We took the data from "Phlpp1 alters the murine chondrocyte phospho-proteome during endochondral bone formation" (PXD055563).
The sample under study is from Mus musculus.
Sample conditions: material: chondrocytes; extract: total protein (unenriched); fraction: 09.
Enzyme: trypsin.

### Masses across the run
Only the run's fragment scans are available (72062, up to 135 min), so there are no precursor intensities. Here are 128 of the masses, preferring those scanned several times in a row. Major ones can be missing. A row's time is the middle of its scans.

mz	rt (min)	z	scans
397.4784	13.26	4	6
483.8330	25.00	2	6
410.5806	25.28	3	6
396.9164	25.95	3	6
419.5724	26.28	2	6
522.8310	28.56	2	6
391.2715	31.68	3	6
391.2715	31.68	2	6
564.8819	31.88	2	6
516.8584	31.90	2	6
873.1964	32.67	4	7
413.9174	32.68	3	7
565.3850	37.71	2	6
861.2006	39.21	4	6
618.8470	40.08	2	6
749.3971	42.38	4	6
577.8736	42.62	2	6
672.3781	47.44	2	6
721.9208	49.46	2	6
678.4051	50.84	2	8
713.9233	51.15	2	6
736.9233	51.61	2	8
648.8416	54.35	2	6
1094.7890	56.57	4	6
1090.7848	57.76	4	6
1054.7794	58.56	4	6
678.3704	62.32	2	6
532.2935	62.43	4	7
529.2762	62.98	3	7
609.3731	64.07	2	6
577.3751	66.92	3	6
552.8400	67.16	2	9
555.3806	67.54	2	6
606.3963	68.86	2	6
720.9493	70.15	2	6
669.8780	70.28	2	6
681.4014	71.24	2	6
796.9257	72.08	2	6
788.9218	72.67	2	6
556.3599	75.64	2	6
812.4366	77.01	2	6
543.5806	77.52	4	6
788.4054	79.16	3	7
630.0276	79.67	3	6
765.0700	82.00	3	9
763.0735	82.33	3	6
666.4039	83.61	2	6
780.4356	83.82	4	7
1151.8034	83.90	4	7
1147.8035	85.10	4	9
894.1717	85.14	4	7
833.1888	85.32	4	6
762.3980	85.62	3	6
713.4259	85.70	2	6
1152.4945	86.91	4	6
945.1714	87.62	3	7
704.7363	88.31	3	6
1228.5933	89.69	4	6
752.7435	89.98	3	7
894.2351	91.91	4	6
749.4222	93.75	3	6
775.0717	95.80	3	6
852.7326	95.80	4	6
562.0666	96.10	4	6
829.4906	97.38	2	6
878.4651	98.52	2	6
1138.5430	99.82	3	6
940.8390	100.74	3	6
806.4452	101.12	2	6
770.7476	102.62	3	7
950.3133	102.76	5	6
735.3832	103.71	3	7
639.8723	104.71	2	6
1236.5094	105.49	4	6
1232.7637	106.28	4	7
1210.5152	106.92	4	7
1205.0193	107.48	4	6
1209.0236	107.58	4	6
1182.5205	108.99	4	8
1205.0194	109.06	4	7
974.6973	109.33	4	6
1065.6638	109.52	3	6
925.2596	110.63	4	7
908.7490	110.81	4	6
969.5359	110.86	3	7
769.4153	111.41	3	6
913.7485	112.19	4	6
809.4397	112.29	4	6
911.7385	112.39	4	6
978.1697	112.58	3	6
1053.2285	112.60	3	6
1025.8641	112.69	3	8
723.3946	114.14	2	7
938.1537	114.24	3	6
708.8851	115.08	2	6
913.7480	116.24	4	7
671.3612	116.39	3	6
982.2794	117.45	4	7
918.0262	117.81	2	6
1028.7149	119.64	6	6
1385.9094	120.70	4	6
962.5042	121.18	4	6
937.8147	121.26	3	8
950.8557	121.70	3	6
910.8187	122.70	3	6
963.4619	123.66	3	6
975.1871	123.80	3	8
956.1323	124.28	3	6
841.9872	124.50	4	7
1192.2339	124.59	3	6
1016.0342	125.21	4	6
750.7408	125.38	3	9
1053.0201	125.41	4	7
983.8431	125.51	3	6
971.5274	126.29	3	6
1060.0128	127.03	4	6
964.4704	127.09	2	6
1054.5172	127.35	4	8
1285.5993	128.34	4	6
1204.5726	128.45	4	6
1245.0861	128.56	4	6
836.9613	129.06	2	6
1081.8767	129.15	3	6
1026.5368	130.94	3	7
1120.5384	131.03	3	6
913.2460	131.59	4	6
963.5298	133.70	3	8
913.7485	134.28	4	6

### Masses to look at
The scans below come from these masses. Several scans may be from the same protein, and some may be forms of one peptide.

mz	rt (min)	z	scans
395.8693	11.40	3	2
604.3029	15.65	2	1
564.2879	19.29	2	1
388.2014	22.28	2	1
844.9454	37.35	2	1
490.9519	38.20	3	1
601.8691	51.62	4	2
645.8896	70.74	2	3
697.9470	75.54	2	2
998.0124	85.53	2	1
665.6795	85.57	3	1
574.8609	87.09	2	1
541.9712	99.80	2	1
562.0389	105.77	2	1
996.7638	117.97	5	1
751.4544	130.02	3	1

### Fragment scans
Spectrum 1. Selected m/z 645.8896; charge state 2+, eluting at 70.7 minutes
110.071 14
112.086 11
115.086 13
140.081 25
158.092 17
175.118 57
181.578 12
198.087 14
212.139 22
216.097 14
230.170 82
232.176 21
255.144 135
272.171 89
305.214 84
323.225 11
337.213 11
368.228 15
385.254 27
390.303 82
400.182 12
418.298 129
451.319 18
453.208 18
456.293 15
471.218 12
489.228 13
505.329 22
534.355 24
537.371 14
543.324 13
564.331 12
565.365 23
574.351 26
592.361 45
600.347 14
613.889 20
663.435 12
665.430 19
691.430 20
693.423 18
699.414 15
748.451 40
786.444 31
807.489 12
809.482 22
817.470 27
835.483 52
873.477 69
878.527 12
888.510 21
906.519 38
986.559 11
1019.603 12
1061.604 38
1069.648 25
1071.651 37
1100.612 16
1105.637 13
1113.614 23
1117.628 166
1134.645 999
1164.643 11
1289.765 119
Likeliest peptide: (+304.21)-ISSVGSALPR (very strong)
Annotation: 112.09 = imm R-NH3, 158.09 = y1-NH3, 175.12 = y1, 198.09 = int GSA-H2O, 216.10 = int GSA, 255.14 = y2-NH3, 272.17 = y2, 305.21 = cleaved tag, 368.23 = y3-NH3, 385.25 = y3, 390.30 = a1, 418.30 = b1, 456.29 = y4, 505.33 = b2, 543.32 = y5, 574.35 = b3-H2O, 592.36 = b3, 600.35 = y6, 663.44 = a4, 691.43 = b4, 699.41 = y7, 748.45 = b5, 786.44 = y8, 807.49 = a6, 817.47 = b6-H2O, 835.48 = b6, 873.48 = y9, 878.53 = a7, 888.51 = b7-H2O, 906.52 = b7, 1019.60 = b8

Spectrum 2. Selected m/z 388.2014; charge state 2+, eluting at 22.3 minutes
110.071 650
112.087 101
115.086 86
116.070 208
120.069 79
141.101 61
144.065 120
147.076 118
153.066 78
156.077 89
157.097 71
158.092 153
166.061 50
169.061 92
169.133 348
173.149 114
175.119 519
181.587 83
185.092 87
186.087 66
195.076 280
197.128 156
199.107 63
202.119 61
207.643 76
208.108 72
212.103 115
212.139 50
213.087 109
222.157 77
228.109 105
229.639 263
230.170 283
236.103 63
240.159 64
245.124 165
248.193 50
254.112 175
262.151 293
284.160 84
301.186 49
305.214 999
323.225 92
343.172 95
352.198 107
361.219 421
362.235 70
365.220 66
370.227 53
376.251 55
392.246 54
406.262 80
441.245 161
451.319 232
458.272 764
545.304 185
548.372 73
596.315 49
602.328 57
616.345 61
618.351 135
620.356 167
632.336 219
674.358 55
Likeliest peptide: (+42.01)-TSSPVSR (strong)
Annotation: 112.09 = imm R-NH3, 116.07 = a1, 144.07 = b1, 158.09 = y1-NH3, 175.12 = y1, 213.09 = b2-H2O, 229.64 = y4^2+, 245.12 = y2-NH3, 262.15 = y2, 284.16 = int SPV, 361.22 = y3, 441.25 = y4-NH3, 458.27 = y4, 545.30 = y5, 632.34 = y6

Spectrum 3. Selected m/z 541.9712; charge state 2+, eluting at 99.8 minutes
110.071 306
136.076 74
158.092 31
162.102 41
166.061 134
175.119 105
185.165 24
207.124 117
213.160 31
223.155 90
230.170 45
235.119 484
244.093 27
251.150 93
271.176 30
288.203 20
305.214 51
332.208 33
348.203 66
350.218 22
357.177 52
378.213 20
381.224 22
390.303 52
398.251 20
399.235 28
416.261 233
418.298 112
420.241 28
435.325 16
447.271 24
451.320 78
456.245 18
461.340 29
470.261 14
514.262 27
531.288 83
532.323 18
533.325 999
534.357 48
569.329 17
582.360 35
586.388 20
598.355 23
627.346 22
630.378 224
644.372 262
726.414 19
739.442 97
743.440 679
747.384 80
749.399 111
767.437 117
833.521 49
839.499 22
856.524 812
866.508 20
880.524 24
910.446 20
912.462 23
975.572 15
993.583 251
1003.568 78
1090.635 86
Likeliest peptide: no confident match
Seems to contain ions of: (+304.21)-LDPHLVLDQLR (3+), giving 175.12 = y1, 288.20 = y2, 416.26 = y3, 531.29 = y4, 533.33 = b2, 630.38 = b3, 644.37 = y5, 743.44 = y6, 767.44 = b4, 856.52 = y7, 880.52 = b5, 993.58 = y8, 1090.64 = y9

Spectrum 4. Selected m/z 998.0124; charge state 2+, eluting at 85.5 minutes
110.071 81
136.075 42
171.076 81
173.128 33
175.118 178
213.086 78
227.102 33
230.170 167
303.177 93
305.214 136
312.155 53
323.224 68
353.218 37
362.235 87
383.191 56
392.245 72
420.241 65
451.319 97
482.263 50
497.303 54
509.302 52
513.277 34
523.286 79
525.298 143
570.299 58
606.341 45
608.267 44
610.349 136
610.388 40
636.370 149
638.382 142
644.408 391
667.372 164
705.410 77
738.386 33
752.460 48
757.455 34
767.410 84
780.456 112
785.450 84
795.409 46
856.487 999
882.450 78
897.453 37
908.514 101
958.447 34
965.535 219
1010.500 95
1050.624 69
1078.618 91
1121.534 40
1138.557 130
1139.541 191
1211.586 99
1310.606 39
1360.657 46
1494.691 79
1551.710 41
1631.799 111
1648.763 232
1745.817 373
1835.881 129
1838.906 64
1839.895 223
Likeliest peptide: (+304.21)-SMLMEQDPDVAVTVR (very strong)
Annotation: 175.12 = y1, 305.21 = cleaved tag, 312.16 = int PDV, 383.19 = int PDVA, 392.25 = b1, 482.26 = int PDVAV, 523.29 = b2, 636.37 = b3, 644.41 = y6, 767.41 = b4, 856.49 = y8, 1121.53 = b7-H2O, 1139.54 = b7, 1211.59 = y11-NH3

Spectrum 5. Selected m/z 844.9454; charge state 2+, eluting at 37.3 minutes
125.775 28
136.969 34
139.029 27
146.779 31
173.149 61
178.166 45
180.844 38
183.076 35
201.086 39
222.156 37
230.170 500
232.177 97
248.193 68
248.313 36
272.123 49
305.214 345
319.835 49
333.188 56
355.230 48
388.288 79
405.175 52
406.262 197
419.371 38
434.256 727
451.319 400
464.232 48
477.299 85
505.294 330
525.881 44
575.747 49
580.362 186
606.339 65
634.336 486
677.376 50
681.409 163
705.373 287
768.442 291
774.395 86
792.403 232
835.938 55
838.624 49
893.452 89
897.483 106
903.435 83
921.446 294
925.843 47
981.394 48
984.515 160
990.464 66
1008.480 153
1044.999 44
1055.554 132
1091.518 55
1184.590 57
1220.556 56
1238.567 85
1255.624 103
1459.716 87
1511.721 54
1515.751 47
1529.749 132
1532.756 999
Likeliest peptide: (+304.21)-EAEASESTEK(+304.21) (very strong)
Annotation: 183.08 = int AE-H2O, 201.09 = int AE, 272.12 = int AEA, 305.21 = cleaved tag, 406.26 = a1, 434.26 = b1, 451.32 = y1, 477.30 = a2, 505.29 = b2, 580.36 = y2, 606.34 = a3, 634.34 = b3, 677.38 = a4, 681.41 = y3, 705.37 = b4, 768.44 = y4, 774.40 = b5-H2O, 792.40 = b5, 835.94 = precursor-H2O^2+, 893.45 = a6, 897.48 = y5, 903.44 = b6-H2O, 921.45 = b6, 984.52 = y6, 990.46 = b7-H2O, 1008.48 = b7, 1055.55 = y7, 1091.52 = b8-H2O, 1184.59 = y8, 1220.56 = b9-H2O, 1238.57 = b9, 1255.62 = y9

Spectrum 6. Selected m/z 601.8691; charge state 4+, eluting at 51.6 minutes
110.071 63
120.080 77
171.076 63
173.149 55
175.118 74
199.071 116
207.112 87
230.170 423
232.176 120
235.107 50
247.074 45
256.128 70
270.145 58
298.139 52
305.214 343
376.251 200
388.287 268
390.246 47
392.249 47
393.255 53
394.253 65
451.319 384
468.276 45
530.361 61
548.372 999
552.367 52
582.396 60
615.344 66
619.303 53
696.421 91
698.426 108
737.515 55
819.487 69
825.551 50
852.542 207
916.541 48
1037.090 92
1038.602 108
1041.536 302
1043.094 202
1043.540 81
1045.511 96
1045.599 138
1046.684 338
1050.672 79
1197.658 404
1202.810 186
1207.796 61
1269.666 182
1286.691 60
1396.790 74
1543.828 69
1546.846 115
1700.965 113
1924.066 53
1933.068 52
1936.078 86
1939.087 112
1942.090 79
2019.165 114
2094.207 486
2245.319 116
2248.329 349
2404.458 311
Likeliest peptide: (+304.21)-K(+304.21)DTEDINK(+304.21)PK(+304.21) (very strong)
Annotation: 305.21 = cleaved tag, 451.32 = y1, 530.36 = y2-H2O, 548.37 = y2, 737.52 = b1, 852.54 = b2, 1197.66 = b5, 1207.80 = y5, 2404.46 = precursor

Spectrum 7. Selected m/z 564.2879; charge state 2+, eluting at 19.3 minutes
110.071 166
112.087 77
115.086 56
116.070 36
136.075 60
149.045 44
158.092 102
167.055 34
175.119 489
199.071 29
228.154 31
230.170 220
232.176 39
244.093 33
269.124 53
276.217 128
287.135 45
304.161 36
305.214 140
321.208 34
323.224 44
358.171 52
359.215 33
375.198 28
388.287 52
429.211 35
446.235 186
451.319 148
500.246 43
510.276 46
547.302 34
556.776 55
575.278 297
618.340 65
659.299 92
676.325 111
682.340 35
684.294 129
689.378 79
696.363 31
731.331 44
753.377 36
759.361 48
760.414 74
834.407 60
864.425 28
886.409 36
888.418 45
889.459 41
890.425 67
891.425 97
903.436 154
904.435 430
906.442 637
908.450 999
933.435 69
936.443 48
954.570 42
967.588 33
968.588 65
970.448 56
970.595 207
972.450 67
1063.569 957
Likeliest peptide: (+304.21)-M(+15.99)TEAAER (very strong)
Annotation: 112.09 = imm R-NH3, 158.09 = y1-NH3, 175.12 = y1, 287.14 = y2-NH3, 304.16 = y2, 305.21 = cleaved tag, 358.17 = y3-NH3, 375.20 = y3, 429.21 = y4-NH3, 446.24 = y4, 575.28 = y5, 618.34 = b3-CH4SO, 659.30 = y6-NH3, 676.33 = y6, 682.34 = b3, 689.38 = b4-CH4SO, 753.38 = b4, 760.41 = b5-CH4SO, 889.46 = b6-CH4SO

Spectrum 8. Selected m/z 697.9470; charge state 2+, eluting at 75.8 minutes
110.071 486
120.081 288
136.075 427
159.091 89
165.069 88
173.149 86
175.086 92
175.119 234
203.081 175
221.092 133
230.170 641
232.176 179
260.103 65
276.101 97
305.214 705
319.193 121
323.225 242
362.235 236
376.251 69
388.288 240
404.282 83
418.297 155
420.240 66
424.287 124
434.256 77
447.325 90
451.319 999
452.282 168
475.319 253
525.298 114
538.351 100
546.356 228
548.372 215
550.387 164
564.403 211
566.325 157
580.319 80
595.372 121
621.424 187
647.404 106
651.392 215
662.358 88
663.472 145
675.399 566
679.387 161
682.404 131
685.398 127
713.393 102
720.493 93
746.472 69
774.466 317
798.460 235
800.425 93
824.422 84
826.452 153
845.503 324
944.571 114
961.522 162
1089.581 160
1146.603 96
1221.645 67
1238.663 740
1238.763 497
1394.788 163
Likeliest peptide: (+304.21)-GLAEVAVK(+304.21) (very strong)
Annotation: 305.21 = cleaved tag, 362.24 = b1, 447.33 = a2, 451.32 = y1, 475.32 = b2, 546.36 = b3, 550.39 = y2, 621.42 = y3, 647.40 = a4, 675.40 = b4, 720.49 = y4, 746.47 = a5, 774.47 = b5, 845.50 = b6, 944.57 = b7

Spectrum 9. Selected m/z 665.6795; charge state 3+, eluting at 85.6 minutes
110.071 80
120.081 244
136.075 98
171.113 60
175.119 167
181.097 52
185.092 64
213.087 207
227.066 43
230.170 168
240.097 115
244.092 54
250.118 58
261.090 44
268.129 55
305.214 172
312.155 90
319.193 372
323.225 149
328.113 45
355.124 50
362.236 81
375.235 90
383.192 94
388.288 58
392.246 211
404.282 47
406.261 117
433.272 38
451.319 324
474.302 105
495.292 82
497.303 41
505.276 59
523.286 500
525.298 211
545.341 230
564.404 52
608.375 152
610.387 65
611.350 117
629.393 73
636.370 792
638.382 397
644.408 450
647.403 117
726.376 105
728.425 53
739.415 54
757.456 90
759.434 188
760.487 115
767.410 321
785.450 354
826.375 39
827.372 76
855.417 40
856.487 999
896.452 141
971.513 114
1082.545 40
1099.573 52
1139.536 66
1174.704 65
Same neutral mass as scan 4, in a different charge state and at about the same time. The peaks in common include that scan's b1, b2, b3, b4, b7, y1, y6 and y8.
Likeliest peptide: (+304.21)-SMLMEQDPDVAVTVR (very strong)
Annotation: 171.11 = int VA, 175.12 = y1, 185.09 = int DP-CO, 213.09 = int DP, 244.09 = int QD, 261.09 = int ME, 305.21 = cleaved tag, 312.16 = int PDV, 328.11 = int DPD, 375.24 = y3, 383.19 = int PDVA, 392.25 = b1, 474.30 = y4, 495.29 = a2, 505.28 = b2-H2O, 523.29 = b2, 545.34 = y5, 608.38 = a3, 636.37 = b3, 644.41 = y6, 739.42 = a4, 759.43 = y7, 767.41 = b4, 856.49 = y8, 896.45 = b5, 971.51 = y9, 1082.55 = y10-NH3, 1099.57 = y10, 1139.54 = b7

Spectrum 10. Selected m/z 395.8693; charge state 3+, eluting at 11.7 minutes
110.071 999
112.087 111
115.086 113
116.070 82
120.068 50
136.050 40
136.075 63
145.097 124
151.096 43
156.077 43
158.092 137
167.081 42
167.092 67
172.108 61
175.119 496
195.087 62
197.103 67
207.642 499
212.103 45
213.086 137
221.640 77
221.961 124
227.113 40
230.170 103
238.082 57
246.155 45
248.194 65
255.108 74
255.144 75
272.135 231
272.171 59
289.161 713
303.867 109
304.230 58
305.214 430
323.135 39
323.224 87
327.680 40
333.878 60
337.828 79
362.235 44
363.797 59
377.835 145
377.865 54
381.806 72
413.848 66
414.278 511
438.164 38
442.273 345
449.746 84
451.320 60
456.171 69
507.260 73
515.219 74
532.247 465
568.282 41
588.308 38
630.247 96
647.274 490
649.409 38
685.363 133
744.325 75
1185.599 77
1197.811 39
Likeliest peptide: (+304.21)-HPN(+0.98)QDNR (very strong)
Annotation: 110.07 = imm H, 112.09 = imm R-NH3, 158.09 = y1-NH3, 175.12 = y1, 213.09 = int PN(+0.98), 221.64 = b1^2+, 272.14 = y2-NH3, 289.16 = y2, 305.21 = cleaved tag, 327.68 = b3^2+, 414.28 = a1, 442.27 = b1, 456.17 = int PN(+0.98)QD, 515.22 = y4-NH3, 532.25 = y4, 630.25 = y5-NH3, 647.27 = y5, 744.33 = y6, 1185.60 = precursor

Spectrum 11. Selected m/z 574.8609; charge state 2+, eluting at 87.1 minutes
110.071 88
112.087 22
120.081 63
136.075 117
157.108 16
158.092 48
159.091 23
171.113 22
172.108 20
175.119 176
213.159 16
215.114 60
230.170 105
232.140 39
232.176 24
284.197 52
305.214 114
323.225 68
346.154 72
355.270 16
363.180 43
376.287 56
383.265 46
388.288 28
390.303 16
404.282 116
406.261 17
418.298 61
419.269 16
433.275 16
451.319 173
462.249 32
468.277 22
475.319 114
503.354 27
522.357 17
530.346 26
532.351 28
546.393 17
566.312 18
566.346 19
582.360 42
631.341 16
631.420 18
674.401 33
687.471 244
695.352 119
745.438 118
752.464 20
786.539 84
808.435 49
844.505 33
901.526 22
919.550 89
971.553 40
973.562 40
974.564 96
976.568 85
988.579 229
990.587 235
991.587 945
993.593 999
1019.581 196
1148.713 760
Likeliest peptide: (+304.21)-VAVLVMGR (very strong)
Annotation: 112.09 = imm R-NH3, 157.11 = y1-H2O, 158.09 = y1-NH3, 175.12 = y1, 215.11 = y2-NH3, 232.14 = y2, 305.21 = cleaved tag, 346.15 = y3-NH3, 363.18 = y3, 376.29 = a1, 404.28 = b1, 462.25 = y4, 475.32 = b2, 546.39 = a3, 566.35 = precursor-NH3^2+, 674.40 = y6, 687.47 = b4, 745.44 = y7, 786.54 = b5, 1148.71 = precursor

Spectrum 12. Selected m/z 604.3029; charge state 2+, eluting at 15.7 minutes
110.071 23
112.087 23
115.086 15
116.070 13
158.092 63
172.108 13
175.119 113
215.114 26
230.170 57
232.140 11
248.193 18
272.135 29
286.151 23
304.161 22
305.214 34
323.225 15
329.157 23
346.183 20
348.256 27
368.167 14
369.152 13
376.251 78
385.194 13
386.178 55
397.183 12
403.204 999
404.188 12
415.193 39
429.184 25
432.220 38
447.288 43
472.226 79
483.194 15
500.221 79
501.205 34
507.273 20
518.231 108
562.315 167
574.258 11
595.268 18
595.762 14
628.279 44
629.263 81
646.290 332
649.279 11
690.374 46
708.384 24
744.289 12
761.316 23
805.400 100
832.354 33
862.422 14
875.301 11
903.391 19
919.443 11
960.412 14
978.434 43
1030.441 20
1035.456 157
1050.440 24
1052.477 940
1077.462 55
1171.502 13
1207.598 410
Likeliest peptide: (+304.21)-AADQN(+0.98)GGGGR (very strong)
Annotation: 112.09 = imm R-NH3, 158.09 = y1-NH3, 175.12 = y1, 215.11 = y2-NH3, 232.14 = y2, 272.14 = y3-NH3, 305.21 = cleaved tag, 329.16 = y4-NH3, 346.18 = y4, 348.26 = a1, 376.25 = b1, 386.18 = y5-NH3, 403.20 = y5, 447.29 = b2, 501.21 = y6-NH3, 518.23 = y6, 562.32 = b3, 629.26 = y7-NH3, 646.29 = y7, 690.37 = b4, 744.29 = y8-NH3, 761.32 = y8, 805.40 = b5, 832.35 = y9, 862.42 = b6, 919.44 = b7, 1207.60 = precursor

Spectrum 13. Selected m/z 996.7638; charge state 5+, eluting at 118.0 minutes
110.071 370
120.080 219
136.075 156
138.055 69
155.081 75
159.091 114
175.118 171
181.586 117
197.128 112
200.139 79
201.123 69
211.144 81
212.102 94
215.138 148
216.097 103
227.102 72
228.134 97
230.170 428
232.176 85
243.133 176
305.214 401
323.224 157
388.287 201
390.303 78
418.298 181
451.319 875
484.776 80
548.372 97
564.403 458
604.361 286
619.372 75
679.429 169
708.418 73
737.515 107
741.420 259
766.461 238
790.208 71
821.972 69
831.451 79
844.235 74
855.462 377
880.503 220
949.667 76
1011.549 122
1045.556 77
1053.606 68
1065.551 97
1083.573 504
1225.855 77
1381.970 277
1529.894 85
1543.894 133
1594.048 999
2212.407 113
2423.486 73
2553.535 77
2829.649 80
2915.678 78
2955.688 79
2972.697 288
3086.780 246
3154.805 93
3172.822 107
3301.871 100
Likeliest peptide: (+304.21)-K(+304.21)IVK(+304.21)PNGEK(+304.21)PDEFESGISQALLELEMNSDLK(+304.21) (strong)
Annotation: 120.08 = imm F, 305.21 = cleaved tag, 451.32 = y1, 564.40 = y2, 619.37 = int GEK(+304.21), 679.43 = y3, 737.52 = b1, 766.46 = y4, 831.45 = y12-H2O^2+, 880.50 = y5, 949.67 = b3, 1011.55 = y6, 1381.97 = b4, 2915.68 = b15, 2955.69 = b16-NH3, 2972.70 = b16, 3154.81 = b18-H2O, 3172.82 = b18

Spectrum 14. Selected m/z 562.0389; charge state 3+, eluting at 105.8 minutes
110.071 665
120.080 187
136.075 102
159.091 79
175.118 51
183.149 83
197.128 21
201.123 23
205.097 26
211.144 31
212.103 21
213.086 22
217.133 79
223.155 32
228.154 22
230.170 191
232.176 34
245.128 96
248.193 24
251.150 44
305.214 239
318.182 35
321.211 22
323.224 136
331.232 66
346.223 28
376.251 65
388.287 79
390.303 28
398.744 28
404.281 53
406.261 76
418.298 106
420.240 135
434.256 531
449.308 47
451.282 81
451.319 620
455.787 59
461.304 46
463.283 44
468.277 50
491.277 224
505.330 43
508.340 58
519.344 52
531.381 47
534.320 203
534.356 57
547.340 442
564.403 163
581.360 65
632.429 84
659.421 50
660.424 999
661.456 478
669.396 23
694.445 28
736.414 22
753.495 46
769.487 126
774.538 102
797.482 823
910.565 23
Likeliest peptide: (+304.21)-ELIHLLPIK(+304.21) (very strong)
Annotation: 110.07 = imm H, 183.15 = int LP-CO, 211.14 = int LP, 223.16 = int IH-CO, 251.15 = int IH, 305.21 = cleaved tag, 331.23 = y3^2+, 406.26 = a1, 434.26 = b1, 451.32 = y1, 455.79 = b5^2+, 519.34 = a2, 547.34 = b2, 564.40 = y2, 632.43 = a3, 660.42 = b3, 661.46 = y3, 769.49 = a4, 774.54 = y4, 797.48 = b4, 910.57 = b5

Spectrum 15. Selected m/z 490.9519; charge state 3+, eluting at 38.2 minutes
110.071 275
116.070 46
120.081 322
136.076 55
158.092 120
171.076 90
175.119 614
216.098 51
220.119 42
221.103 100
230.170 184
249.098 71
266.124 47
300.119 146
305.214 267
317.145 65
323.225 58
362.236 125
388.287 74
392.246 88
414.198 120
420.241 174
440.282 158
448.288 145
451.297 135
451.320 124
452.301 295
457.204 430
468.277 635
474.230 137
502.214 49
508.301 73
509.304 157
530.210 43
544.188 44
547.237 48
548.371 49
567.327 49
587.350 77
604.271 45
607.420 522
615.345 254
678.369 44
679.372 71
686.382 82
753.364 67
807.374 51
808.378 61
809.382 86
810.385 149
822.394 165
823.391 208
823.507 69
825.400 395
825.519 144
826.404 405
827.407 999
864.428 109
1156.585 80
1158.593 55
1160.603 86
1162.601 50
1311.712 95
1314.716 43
Likeliest peptide: not identified

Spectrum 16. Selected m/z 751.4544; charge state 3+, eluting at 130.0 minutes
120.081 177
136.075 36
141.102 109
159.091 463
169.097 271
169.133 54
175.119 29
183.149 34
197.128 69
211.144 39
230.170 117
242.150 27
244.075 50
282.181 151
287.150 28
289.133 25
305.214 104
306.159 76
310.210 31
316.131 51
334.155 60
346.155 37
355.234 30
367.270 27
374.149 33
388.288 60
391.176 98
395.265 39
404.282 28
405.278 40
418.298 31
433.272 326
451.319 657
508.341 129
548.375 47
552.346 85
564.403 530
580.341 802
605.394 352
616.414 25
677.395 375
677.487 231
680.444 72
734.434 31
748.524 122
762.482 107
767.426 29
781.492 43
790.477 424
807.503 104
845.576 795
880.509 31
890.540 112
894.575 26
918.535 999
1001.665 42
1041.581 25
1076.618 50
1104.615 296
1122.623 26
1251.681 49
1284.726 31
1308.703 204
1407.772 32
Likeliest peptide: (+304.21)-QFPLQWFGVPAILK(+304.21) (very strong)
Annotation: 120.08 = imm F, 141.10 = int PA-CO, 159.09 = imm W, 169.10 = int PA, 169.13 = int VP-CO, 183.15 = int PL-CO, 197.13 = int VP, 211.14 = int PL, 242.15 = int LQ, 282.18 = int PAI, 305.21 = cleaved tag, 306.16 = int WF-CO, 334.16 = int WF, 391.18 = int WFG, 395.27 = int PAIL, 405.28 = a1, 433.27 = b1, 451.32 = y1, 552.35 = a2, 564.40 = y2, 580.34 = b2, 677.40 = b3, 677.49 = y3, 748.52 = y4, 762.48 = a4, 790.48 = b4, 845.58 = y5, 890.54 = a5, 918.54 = b5, 1001.67 = y7, 1076.62 = a6, 1104.62 = b6, 1251.68 = b7, 1308.70 = b8, 1407.77 = b9

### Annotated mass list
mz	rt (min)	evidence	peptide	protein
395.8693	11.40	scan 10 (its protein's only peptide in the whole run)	(+304.21)-HPN(+0.98)QDNR	Cic (rests on one peptide)
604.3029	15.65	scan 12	(+304.21)-AADQN(+0.98)GGGGR	Derl1
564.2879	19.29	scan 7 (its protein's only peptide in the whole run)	(+304.21)-M(+15.99)TEAAER	gag (rests on one peptide)
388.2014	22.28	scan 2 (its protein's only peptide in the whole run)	(+42.01)-TSSPVSR	Mcrip1 (rests on one peptide)
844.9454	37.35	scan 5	(+304.21)-EAEASESTEK(+304.21)	Noc3l
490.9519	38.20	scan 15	not assigned	-
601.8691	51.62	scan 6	(+304.21)-K(+304.21)DTEDINK(+304.21)PK(+304.21)	Noc3l
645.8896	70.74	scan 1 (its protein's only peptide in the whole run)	(+304.21)-ISSVGSALPR	Pip4p2 (rests on one peptide)
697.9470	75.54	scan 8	(+304.21)-GLAEVAVK(+304.21)	Noc3l
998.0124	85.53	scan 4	(+304.21)-SMLMEQDPDVAVTVR	Noc3l
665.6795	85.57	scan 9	(+304.21)-SMLMEQDPDVAVTVR	Noc3l
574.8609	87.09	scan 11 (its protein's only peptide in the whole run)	(+304.21)-VAVLVMGR	H6pd (rests on one peptide)
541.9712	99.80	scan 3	not assigned	-
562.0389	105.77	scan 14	(+304.21)-ELIHLLPIK(+304.21)	Noc3l
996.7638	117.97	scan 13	(+304.21)-K(+304.21)IVK(+304.21)PNGEK(+304.21)PDEFESGISQALLELEMNSDLK(+304.21)	Rps7
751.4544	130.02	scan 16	(+304.21)-QFPLQWFGVPAILK(+304.21)	Nqo1

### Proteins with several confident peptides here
- Scans 4, 5, 6, 8, 9 and 14: 5 peptides of Nucleolar complex protein 3 homolog (Noc3l, Q8VI84). These scans cover residues 148-156, 240-254, 336-343, 435-444 and 476-485 of its 807 residues.